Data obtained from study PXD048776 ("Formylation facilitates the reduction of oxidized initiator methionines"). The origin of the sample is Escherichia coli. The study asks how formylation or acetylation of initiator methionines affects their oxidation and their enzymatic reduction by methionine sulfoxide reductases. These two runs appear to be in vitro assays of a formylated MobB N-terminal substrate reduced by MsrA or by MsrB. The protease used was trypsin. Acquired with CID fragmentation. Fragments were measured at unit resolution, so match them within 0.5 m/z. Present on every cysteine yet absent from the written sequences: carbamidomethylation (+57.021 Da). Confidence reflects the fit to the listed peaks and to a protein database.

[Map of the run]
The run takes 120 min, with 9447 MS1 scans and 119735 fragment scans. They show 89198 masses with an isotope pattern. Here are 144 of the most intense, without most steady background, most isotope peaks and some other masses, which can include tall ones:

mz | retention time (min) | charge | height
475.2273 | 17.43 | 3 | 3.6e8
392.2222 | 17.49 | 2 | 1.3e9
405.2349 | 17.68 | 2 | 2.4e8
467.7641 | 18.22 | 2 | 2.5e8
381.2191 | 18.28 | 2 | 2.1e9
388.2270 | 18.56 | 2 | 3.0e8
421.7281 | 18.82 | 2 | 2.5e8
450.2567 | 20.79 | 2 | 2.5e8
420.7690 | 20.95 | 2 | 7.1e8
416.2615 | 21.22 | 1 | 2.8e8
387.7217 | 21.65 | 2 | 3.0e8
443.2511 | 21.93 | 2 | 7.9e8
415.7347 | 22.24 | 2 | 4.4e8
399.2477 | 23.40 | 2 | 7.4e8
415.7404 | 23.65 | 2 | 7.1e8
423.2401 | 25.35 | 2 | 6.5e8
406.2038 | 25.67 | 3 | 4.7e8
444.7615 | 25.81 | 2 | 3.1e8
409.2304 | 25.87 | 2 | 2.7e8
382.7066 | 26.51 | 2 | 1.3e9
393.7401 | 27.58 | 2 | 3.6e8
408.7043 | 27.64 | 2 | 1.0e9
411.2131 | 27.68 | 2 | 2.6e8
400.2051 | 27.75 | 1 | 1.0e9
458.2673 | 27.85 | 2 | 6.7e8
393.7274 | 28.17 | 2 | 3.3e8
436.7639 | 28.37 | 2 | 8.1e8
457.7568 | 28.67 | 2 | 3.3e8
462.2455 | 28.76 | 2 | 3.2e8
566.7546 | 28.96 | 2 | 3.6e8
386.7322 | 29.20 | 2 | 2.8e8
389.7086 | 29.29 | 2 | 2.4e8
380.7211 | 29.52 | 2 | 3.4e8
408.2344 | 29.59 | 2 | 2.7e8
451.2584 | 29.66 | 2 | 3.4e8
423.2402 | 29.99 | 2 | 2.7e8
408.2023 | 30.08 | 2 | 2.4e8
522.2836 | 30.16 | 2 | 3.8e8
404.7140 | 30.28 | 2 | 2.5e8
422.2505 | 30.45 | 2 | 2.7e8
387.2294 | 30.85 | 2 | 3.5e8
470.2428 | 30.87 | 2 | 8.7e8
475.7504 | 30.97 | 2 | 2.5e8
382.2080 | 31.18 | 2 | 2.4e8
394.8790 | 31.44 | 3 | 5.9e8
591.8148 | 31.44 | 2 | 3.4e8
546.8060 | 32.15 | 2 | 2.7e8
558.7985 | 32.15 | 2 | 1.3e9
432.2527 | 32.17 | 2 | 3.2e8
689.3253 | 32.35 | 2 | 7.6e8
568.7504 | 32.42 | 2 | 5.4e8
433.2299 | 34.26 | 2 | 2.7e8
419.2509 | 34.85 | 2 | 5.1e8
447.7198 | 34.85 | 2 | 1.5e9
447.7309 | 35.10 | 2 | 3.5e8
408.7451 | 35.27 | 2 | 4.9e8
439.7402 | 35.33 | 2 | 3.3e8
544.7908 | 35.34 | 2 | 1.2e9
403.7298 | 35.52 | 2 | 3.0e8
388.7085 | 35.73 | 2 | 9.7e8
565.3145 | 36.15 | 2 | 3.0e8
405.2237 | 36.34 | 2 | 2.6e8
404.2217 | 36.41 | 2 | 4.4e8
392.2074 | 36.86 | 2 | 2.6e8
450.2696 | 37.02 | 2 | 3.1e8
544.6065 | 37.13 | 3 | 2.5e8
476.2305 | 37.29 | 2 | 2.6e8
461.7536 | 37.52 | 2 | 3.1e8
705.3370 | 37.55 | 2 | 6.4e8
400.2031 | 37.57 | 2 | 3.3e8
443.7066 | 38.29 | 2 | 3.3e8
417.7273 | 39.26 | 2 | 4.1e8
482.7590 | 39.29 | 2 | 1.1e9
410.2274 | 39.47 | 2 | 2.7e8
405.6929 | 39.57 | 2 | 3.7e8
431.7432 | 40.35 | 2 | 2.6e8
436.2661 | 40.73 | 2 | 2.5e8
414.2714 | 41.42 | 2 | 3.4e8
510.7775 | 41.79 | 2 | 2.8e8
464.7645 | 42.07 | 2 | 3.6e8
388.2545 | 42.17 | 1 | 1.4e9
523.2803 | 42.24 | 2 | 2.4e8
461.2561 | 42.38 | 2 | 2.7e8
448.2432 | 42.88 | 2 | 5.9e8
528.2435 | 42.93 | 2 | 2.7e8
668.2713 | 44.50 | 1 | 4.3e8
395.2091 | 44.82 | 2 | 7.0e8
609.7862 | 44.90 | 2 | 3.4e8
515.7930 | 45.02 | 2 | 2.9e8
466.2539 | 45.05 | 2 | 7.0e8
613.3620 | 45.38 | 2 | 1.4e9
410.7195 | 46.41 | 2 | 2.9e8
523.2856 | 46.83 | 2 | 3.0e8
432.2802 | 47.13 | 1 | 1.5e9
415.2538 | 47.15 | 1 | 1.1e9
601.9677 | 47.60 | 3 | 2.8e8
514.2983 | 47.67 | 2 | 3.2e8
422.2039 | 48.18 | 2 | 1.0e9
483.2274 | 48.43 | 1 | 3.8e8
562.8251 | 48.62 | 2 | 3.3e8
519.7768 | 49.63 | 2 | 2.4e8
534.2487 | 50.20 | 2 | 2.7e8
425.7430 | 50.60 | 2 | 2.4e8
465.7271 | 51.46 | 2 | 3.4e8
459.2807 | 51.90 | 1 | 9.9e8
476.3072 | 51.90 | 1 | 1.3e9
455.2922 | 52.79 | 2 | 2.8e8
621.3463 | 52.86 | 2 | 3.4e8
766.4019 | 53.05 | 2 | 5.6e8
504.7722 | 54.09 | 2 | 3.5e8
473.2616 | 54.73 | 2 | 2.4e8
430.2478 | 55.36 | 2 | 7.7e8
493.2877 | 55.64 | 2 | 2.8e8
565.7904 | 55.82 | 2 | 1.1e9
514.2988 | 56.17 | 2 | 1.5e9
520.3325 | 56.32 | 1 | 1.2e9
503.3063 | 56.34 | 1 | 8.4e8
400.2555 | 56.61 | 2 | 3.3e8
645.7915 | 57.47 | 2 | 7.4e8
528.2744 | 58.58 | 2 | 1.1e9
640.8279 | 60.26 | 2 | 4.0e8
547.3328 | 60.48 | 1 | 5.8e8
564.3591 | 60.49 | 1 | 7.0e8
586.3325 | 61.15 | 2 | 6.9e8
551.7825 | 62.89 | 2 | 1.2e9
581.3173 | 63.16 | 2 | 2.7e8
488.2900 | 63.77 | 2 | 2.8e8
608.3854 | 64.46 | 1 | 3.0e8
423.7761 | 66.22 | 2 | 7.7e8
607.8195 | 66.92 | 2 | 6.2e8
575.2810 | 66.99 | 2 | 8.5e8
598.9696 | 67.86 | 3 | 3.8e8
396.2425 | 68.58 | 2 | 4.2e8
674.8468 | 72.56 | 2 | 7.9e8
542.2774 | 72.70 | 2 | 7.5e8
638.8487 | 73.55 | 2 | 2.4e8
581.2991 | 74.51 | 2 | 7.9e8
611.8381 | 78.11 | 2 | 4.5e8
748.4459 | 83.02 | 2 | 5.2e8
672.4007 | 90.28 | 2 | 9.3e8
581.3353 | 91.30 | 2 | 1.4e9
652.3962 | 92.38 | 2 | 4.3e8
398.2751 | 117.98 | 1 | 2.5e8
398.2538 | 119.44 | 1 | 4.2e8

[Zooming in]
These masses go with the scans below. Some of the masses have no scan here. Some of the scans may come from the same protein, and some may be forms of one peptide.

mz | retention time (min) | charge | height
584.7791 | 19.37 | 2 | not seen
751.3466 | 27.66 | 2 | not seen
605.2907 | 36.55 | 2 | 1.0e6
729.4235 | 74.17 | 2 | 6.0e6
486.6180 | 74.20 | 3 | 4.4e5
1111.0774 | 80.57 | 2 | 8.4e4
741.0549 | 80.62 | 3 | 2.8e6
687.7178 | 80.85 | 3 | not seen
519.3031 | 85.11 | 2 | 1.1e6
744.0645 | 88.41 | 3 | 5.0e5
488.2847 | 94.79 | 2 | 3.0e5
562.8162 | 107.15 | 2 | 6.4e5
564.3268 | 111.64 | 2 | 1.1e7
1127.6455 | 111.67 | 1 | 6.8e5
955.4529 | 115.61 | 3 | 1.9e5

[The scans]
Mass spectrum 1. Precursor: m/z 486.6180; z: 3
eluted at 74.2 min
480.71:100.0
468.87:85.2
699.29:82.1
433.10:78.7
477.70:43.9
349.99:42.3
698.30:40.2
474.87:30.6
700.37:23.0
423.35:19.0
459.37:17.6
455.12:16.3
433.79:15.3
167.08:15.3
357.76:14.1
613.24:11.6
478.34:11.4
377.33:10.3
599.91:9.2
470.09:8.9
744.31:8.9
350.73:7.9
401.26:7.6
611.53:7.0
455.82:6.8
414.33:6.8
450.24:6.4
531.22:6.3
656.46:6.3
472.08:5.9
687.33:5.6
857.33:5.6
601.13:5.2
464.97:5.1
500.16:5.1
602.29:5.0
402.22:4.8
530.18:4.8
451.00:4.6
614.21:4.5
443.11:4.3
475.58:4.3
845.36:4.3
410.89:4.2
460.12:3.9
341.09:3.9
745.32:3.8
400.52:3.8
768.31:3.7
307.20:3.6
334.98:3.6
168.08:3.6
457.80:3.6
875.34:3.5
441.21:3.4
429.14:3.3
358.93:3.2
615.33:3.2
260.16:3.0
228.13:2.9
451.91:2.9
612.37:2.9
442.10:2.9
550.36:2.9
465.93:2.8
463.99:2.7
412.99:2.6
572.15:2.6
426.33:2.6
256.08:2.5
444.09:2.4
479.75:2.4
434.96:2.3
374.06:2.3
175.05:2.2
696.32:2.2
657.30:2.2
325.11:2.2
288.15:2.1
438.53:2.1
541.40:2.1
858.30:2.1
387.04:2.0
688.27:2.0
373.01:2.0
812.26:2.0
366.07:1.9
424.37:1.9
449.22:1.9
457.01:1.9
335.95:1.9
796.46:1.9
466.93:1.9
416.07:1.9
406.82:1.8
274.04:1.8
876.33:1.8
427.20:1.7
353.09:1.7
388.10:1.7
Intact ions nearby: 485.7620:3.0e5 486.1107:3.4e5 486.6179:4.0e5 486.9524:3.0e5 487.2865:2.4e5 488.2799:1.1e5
Plausible peptides:
  M(+15.99)APALLTGNTIVIK: 95%
Ion assignments: 260.16 is y2, 288.15 is a3, 357.76 is b7++, 377.33 is b8-H2O++, 423.35 is y8++, 480.71 is prec-H2O+++, 500.16 is b5, 599.91 is b12++, 613.24 is b6, 614.21 is b6 isotope, 744.31 is y7, 745.32 is y7 isotope

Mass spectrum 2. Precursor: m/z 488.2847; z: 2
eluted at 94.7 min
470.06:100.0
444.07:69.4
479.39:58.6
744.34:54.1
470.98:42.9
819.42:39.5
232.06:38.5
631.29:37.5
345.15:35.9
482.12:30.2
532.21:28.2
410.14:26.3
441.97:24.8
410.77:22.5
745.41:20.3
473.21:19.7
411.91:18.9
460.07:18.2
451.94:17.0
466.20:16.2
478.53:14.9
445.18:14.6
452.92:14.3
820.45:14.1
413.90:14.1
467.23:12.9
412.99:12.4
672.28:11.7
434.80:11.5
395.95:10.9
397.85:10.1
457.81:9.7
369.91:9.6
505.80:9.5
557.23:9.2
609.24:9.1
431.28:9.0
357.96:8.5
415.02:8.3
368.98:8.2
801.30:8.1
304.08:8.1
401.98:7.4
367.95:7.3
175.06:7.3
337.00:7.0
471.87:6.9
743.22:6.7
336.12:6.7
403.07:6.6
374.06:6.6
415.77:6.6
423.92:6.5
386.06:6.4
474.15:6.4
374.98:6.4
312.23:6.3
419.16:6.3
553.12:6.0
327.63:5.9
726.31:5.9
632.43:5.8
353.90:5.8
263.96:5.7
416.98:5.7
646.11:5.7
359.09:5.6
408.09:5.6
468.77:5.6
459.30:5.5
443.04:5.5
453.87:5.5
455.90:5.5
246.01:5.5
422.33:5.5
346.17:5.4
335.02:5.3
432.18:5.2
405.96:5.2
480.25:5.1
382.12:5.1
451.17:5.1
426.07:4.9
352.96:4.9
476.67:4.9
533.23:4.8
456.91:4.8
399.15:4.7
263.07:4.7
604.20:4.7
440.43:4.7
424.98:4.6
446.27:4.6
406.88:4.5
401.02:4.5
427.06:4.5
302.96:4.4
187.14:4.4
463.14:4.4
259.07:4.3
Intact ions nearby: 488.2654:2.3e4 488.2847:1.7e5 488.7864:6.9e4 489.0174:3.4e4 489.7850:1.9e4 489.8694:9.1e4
Plausible peptides:
  GVFN(+0.98)LVLGR: 98%
Ion assignments: 175.06 is y1, 232.06 is y2, 304.08 is b3, 345.15 is y3, 410.14 is y7++, 419.16 is b4, 444.07 is y4, 445.18 is y4 isotope, 479.39 is prec-H2O++, 532.21 is b5, 533.23 is b5 isotope, 557.23 is y5, 631.29 is b6, 632.43 is b6 isotope, 672.28 is y6, 726.31 is b7-H2O, 744.34 is b7, 745.41 is b7 isotope, 801.30 is b8, 819.42 is y7, 820.45 is y7 isotope

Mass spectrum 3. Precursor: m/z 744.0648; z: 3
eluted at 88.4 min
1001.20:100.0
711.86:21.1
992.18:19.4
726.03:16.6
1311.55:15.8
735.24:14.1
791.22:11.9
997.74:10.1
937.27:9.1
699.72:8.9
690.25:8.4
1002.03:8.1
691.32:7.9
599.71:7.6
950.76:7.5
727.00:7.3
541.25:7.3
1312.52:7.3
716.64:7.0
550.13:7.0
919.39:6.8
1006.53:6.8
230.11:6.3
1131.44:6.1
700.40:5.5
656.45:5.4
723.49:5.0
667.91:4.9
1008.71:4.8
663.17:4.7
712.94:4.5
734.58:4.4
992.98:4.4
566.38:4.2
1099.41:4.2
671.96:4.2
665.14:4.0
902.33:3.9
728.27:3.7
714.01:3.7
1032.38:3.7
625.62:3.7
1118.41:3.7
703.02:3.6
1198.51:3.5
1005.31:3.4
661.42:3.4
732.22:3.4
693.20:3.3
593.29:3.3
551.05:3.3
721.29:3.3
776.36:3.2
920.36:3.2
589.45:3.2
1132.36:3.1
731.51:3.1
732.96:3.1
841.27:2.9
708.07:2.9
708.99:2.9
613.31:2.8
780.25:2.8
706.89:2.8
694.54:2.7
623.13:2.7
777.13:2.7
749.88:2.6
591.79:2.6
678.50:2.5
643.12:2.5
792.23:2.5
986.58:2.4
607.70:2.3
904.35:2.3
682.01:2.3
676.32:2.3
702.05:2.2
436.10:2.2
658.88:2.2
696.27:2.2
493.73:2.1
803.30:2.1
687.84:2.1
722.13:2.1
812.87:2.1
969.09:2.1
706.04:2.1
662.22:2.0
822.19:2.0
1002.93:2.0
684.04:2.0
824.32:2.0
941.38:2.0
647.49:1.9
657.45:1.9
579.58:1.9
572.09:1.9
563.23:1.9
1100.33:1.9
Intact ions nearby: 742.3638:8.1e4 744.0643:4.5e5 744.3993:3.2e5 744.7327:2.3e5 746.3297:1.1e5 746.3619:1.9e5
Plausible peptides:
  M(+15.99)APALLTGNTIVIKPSEFTPN: 98%
Ion assignments: 613.31 is b6, 696.27 is b7-H2O, 711.86 is b14-NH3++ or b14-H2O++, 791.22 is y7, 792.23 is y7 isotope, 902.33 is y8-NH3, 919.39 is y8, 920.36 is y8 isotope, 992.18 is b19-H2O++, 1001.20 is b19++, 1006.53 is y19++, 1032.38 is y9, 1099.41 is b11, 1100.33 is b11 isotope, 1131.44 is y10, 1132.36 is y10 isotope, 1198.51 is b12, 1311.55 is b13, 1312.52 is b13 isotope

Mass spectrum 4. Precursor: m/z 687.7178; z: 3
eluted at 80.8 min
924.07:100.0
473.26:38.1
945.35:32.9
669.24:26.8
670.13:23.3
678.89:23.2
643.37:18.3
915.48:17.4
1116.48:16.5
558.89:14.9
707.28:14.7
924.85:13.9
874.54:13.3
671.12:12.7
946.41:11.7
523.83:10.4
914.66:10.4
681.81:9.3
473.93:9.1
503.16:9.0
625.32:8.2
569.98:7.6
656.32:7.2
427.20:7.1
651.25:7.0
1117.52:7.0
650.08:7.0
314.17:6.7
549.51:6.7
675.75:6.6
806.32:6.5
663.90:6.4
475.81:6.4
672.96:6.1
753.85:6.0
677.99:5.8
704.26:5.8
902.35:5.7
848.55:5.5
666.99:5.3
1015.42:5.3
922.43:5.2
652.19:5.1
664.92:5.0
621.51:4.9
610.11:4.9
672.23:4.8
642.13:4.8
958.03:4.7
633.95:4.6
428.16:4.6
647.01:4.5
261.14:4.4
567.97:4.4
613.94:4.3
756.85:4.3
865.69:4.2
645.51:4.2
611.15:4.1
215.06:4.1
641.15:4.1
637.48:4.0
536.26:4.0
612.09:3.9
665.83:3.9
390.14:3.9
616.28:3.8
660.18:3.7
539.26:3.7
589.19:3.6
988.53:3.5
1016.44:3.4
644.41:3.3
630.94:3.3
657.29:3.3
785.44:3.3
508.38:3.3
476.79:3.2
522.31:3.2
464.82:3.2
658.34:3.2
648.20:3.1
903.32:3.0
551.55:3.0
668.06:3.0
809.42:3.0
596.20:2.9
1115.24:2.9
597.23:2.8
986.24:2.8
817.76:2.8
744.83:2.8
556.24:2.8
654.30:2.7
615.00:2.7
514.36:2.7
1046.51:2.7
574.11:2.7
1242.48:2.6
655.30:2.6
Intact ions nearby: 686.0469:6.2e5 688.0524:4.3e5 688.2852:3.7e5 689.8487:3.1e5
Plausible peptides:
  TIVIKPSEFTPNNAIAFAK: 99%
Ion assignments: 215.06 is b2, 314.17 is b3, 427.20 is b4, 473.26 is y9++, 523.83 is y10++, 558.89 is b10++, 681.81 is prec-H2O+++, 874.54 is y16++, 915.48 is y17-NH3++ or y17-H2O++, 924.07 is y17++, 945.35 is y9, 946.41 is y9 isotope, 1015.42 is b9, 1016.44 is b9 isotope, 1046.51 is y10, 1116.48 is b10, 1117.52 is b10 isotope

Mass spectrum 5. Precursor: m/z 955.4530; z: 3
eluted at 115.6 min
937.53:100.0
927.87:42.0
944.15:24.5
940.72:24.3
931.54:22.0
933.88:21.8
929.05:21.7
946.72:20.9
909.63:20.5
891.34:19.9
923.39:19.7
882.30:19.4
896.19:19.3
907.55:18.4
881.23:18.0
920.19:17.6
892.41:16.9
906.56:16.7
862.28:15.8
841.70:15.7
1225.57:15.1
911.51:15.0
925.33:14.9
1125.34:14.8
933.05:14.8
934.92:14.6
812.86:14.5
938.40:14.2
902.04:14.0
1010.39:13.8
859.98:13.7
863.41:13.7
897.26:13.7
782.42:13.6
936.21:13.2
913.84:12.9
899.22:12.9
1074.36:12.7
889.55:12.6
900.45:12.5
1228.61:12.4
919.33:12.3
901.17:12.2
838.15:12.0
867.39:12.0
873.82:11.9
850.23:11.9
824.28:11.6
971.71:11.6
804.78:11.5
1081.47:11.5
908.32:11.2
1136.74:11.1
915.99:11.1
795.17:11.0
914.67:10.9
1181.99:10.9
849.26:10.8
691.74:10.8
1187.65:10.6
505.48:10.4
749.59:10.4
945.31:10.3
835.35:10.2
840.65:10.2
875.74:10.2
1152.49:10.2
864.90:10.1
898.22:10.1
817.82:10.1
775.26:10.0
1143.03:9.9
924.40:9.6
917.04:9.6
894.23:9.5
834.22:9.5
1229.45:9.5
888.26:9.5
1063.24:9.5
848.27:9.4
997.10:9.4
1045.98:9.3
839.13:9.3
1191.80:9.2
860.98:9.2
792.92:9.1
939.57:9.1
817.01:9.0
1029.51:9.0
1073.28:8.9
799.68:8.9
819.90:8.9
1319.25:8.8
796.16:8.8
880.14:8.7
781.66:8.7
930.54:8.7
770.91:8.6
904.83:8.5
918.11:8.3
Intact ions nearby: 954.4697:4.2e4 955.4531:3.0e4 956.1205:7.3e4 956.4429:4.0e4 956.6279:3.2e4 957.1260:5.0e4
Plausible peptides:
  IQQLAEVEVAFTADYIDYM(+15.99)AEW(+15.99)AR: 30%
Ion assignments: 782.42 is b7, 911.51 is b8, 927.87 is y15++, 1081.47 is b10, 1191.80 is y20++, 1228.61 is b11, 1229.45 is b11 isotope

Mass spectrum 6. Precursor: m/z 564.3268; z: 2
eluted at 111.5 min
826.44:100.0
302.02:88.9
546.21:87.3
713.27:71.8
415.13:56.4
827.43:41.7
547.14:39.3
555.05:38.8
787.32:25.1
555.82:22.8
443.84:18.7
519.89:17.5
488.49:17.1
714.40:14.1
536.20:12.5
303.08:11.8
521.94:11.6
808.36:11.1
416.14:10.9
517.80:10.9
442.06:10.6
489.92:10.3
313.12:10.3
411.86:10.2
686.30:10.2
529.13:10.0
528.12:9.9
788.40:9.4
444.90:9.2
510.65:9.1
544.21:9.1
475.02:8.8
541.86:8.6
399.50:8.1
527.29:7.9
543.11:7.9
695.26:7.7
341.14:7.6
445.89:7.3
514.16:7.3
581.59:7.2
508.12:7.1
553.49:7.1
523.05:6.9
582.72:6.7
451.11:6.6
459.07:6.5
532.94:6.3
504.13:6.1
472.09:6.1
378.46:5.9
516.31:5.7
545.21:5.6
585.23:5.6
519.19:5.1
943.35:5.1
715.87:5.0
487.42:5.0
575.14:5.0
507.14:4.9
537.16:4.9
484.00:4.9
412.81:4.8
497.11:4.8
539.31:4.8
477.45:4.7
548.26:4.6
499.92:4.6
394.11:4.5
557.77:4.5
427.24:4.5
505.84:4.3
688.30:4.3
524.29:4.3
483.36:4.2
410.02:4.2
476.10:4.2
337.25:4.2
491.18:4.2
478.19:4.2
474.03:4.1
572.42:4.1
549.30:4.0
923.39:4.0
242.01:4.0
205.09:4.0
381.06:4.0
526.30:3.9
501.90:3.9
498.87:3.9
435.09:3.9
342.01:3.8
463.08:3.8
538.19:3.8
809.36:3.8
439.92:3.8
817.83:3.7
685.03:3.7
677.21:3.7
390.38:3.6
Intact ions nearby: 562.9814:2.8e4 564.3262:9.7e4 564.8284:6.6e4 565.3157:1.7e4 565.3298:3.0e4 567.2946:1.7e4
Plausible peptides:
  ALGVTTGILPW: 99%
Ion assignments: 205.09 is y1, 242.01 is b3, 302.02 is y2, 313.12 is a4, 341.14 is b4, 415.13 is y3, 416.14 is y3 isotope, 442.06 is b5, 528.12 is y4, 555.05 is prec-H2O++, 585.23 is y5, 686.30 is y6, 713.27 is b8, 714.40 is b8 isotope, 787.32 is y7, 788.40 is y7 isotope, 808.36 is b9-H2O, 809.36 is b9-H2O isotope, 826.44 is b9, 827.43 is b9 isotope, 923.39 is b10, 943.35 is y9

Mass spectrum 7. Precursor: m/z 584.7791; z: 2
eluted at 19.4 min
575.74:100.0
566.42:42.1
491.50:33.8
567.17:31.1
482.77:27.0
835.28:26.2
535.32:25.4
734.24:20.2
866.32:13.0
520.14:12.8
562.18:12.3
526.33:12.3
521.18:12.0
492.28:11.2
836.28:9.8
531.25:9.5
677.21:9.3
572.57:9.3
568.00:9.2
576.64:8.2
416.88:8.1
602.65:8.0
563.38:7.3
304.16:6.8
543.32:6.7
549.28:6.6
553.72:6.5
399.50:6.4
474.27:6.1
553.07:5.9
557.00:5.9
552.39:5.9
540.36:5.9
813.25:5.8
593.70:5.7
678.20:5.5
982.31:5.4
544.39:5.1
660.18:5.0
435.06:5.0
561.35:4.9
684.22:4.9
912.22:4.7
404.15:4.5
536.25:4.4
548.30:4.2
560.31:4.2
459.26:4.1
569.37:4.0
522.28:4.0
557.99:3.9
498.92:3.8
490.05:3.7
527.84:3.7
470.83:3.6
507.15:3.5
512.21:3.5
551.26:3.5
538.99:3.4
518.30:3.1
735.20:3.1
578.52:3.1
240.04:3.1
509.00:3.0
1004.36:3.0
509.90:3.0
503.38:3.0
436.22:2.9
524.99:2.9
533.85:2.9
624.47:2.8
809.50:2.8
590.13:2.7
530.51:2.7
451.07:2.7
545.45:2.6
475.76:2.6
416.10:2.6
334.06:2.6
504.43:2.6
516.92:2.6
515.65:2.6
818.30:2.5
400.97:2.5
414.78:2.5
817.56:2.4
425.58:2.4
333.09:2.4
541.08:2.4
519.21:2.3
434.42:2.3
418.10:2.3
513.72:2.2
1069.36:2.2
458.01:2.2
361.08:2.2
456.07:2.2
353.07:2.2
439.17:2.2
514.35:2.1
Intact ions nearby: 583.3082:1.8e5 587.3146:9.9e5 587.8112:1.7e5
Plausible peptides:
  VSM(+15.99)TGSVSAGEK: 99%
Ion assignments: 333.09 is y3, 334.06 is b3, 404.15 is y4, 435.06 is b4, 482.77 is y10-H2O++, 491.50 is y10++, 526.33 is y11-H2O++, 535.32 is y11++, 575.74 is prec-H2O++, 590.13 is y6, 677.21 is y7, 734.24 is y8, 735.20 is y8 isotope, 835.28 is y9, 982.31 is y10, 1004.36 is b11-H2O, 1069.36 is y11

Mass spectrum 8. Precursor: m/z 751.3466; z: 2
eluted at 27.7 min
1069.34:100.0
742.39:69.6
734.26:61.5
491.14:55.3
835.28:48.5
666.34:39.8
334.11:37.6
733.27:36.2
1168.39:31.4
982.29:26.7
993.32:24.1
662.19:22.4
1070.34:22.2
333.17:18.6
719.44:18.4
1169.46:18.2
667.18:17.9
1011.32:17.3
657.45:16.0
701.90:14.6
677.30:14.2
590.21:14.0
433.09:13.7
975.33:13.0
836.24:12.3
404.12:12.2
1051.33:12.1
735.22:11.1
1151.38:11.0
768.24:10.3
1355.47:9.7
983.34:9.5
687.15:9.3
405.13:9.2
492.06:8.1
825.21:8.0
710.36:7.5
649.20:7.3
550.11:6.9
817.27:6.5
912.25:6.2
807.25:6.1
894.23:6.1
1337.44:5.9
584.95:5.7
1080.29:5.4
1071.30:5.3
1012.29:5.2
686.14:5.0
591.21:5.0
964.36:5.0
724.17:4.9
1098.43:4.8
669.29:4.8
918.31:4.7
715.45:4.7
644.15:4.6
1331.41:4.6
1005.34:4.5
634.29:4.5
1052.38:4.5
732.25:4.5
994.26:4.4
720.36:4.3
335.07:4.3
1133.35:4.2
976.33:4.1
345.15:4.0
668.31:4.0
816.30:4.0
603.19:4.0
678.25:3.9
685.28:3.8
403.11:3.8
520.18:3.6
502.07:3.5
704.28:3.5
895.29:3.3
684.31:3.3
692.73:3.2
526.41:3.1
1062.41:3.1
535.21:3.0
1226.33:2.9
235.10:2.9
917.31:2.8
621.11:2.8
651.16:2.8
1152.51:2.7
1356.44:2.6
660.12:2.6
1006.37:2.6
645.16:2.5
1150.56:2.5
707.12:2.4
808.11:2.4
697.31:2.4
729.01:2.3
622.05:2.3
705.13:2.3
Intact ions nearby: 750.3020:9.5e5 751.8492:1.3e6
Relative to scan 7, this peptide measures about 333.13 Da heavier. Shared peaks include that scan's y3, y4, y6, y7, y8, y9, y10 and y11. Moved by the same mass, divided by the ion's charge: that scan's b3 to 667.18 (b6 here), b4 to 768.24 (b7 here), y11++ to 701.90 (y14++ here).
Plausible peptides:
  VAM(+31.99)VSM(+15.99)TGSVSAGEK: 90%
Ion assignments: 333.17 is y3, 334.11 is b3, 404.12 is y4, 433.09 is b4, 491.14 is y5, 492.06 is y5 isotope, 502.07 is b5-H2O, 520.18 is b5, 590.21 is y6, 591.21 is y6 isotope, 649.20 is b6-H2O, 666.34 is y13++, 667.18 is b6, 668.31 is b6 isotope, 677.30 is y7, 678.25 is y7 isotope, 701.90 is y14++, 734.26 is y8, 735.22 is y8 isotope, 742.39 is prec-H2O++, 768.24 is b7, 807.25 is b8-H2O, 808.11 is b8-H2O isotope, 817.27 is y9-H2O, 825.21 is b8, 835.28 is y9, 836.24 is y9 isotope, 894.23 is b9-H2O, 895.29 is b9-H2O isotope, 912.25 is b9, 964.36 is y10-H2O, 982.29 is y10, 983.34 is y10 isotope, 993.32 is b10-H2O, 994.26 is b10-H2O isotope, 1011.32 is b10, 1012.29 is b10 isotope, 1051.33 is y11-H2O, 1069.34 is y11, 1070.34 is y11 isotope, 1080.29 is b11-H2O, 1098.43 is b11, 1151.38 is b12-H2O or y12-NH3, 1168.39 is y12, 1169.46 is b12, 1331.41 is y13, 1337.44 is b14-H2O, 1355.47 is b14, 1356.44 is b14 isotope

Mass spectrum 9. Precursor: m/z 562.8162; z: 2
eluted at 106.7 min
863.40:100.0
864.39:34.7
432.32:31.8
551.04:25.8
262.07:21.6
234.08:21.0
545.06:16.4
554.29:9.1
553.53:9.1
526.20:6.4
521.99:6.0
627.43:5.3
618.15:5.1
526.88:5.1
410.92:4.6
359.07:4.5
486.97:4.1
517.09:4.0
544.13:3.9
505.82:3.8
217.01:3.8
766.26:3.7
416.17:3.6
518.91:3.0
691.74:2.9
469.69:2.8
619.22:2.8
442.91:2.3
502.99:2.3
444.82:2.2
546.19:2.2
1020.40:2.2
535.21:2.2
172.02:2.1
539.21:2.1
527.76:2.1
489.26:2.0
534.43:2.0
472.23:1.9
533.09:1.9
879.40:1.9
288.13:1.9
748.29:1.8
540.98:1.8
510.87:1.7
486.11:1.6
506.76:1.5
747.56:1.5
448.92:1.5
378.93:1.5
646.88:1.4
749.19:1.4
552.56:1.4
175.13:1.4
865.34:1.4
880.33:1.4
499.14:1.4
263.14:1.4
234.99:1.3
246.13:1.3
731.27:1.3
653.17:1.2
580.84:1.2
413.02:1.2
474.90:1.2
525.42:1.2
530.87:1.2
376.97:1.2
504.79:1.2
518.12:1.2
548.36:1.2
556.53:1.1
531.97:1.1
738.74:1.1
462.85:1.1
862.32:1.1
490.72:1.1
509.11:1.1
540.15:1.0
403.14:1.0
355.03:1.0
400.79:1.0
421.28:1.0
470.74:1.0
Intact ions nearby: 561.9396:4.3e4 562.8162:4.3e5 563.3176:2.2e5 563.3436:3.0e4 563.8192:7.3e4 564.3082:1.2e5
Plausible peptides:
  NFPFFLIAR: 99%
Ion assignments: 234.08 is a2, 262.07 is b2, 432.32 is y7++, 505.82 is y8++, 553.53 is prec-H2O++, 863.40 is y7, 864.39 is y7 isotope

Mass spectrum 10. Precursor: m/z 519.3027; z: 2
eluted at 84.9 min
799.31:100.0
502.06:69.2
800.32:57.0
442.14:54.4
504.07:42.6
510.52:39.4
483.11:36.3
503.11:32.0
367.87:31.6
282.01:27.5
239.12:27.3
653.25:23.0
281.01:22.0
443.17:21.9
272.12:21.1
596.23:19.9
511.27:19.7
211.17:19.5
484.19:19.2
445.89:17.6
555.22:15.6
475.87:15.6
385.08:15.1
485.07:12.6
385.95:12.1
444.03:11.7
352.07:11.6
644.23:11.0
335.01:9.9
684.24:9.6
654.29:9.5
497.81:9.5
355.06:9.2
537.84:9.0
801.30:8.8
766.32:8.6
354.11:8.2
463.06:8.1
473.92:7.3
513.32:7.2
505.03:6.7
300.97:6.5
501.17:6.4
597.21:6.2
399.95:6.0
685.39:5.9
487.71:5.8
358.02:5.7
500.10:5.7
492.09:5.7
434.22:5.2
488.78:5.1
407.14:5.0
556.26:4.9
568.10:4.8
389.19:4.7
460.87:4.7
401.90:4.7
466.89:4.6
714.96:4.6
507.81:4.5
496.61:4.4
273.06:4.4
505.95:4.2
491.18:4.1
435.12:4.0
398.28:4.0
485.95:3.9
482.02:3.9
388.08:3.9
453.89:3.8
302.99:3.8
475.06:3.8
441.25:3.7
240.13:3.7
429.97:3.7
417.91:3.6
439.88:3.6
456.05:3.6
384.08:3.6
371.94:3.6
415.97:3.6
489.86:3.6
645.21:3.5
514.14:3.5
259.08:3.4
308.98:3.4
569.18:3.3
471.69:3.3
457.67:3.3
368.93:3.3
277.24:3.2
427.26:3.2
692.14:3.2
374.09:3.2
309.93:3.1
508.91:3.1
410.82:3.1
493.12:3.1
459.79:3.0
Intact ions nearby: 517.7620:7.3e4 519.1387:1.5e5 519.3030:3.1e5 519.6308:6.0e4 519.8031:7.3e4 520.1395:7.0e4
Plausible peptides:
  (+26.02)-IVDEIGLPR: 90%
Ion assignments: 211.17 is a2, 239.12 is b2, 272.12 is y2, 354.11 is b3, 385.08 is y3, 442.14 is y4, 443.17 is y4 isotope, 483.11 is b4, 510.52 is prec-H2O++, 555.22 is y5, 556.26 is y5 isotope, 596.23 is b5, 597.21 is b5 isotope, 653.25 is b6, 654.29 is b6 isotope, 684.24 is y6, 766.32 is b7, 799.31 is y7, 800.32 is y7 isotope

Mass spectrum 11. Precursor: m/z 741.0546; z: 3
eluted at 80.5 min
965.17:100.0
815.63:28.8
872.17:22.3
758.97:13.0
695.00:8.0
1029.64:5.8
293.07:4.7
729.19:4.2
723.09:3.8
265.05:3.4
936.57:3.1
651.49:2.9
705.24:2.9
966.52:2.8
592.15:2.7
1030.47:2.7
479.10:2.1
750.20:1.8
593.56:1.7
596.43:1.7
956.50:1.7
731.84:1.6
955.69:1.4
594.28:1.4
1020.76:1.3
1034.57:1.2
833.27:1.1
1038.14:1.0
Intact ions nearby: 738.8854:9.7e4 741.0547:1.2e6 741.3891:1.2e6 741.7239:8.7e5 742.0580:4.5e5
Plausible peptides:
  YEGEIIQSDRPGENILLFK: 99%
Ion assignments: 265.05 is a2, 293.07 is b2, 479.10 is b4, 592.15 is b5, 651.49 is y11++, 695.00 is y12++, 705.24 is b6, 758.97 is y13++, 815.63 is y14++, 833.27 is b7, 872.17 is y15++, 936.57 is y16++, 965.17 is y17++, 1029.64 is y18++

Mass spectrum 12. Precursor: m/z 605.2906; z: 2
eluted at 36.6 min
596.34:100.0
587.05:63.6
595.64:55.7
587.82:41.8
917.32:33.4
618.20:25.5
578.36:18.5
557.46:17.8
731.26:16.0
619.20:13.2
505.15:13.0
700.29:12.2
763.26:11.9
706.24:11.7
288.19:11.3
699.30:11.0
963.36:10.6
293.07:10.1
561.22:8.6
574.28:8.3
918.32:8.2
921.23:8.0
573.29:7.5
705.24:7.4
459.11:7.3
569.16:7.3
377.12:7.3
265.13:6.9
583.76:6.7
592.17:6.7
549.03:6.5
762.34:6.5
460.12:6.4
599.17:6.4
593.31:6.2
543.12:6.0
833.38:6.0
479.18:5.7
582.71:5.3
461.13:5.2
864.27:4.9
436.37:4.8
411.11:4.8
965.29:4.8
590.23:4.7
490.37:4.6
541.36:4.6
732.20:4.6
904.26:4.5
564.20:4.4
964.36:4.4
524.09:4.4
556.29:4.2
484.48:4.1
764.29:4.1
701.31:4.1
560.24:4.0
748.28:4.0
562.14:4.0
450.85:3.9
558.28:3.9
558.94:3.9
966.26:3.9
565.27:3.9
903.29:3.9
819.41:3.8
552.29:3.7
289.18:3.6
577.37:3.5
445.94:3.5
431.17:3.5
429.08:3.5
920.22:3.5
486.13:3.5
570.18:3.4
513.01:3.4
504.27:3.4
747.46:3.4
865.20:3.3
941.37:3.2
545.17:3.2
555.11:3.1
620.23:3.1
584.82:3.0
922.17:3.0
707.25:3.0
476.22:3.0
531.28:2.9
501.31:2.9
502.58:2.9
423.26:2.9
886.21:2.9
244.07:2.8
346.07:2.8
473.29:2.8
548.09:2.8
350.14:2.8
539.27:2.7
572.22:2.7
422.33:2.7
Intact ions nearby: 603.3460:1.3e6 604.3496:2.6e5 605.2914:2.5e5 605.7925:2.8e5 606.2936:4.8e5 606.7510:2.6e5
Against scan 11, this peptide measures about 1011.58 Da lighter. Recurring here: scan 11's b2, b5, b6 and b7.
Plausible peptides:
  YEGEIIQSDR: 99%
Ion assignments: 293.07 is b2, 377.12 is y3, 505.15 is y4, 592.17 is b5, 596.34 is prec-H2O++, 618.20 is y5, 619.20 is y5 isotope, 705.24 is b6, 731.26 is y6, 732.20 is y6 isotope, 833.38 is b7, 903.29 is b8-NH3, 917.32 is y8, 918.32 is y8 isotope

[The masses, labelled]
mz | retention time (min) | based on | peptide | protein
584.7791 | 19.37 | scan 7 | VSM(+15.99)TGSVSAGEK | aldA
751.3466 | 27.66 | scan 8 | VAM(+31.99)VSM(+15.99)TGSVSAGEK | aldA
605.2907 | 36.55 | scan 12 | YEGEIIQSDR | aldA
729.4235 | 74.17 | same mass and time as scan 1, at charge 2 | M(+15.99)APALLTGNTIVIK | aldA
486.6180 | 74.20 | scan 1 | M(+15.99)APALLTGNTIVIK | aldA
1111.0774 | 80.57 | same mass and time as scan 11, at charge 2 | YEGEIIQSDRPGENILLFK | aldA
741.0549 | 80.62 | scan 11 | YEGEIIQSDRPGENILLFK | aldA
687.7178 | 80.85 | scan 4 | TIVIKPSEFTPNNAIAFAK | aldA
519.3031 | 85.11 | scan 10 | (+26.02)-IVDEIGLPR | aldA
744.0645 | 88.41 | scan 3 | M(+15.99)APALLTGNTIVIKPSEFTPN | aldA
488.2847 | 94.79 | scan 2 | GVFN(+0.98)LVLGR | aldA
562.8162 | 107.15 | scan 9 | NFPFFLIAR | aldA
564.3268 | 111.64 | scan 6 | ALGVTTGILPW | aldA
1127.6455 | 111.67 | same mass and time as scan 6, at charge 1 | ALGVTTGILPW | aldA
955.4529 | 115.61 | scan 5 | IQQLAEVEVAFTADYIDYM(+15.99)AEW(+15.99)AR (only a guess) | aldA, if the peptide is right

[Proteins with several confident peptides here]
- Scans 1, 2, 3, 4, 6, 7, 8, 9, 10, 11 and 12: 11 peptides of Lactaldehyde dehydrogenase (aldA, P25553). These scans cover residues 122-140, 142-161, 163-208 and 222-236 of its 479 residues. Scan 5 may belong here too.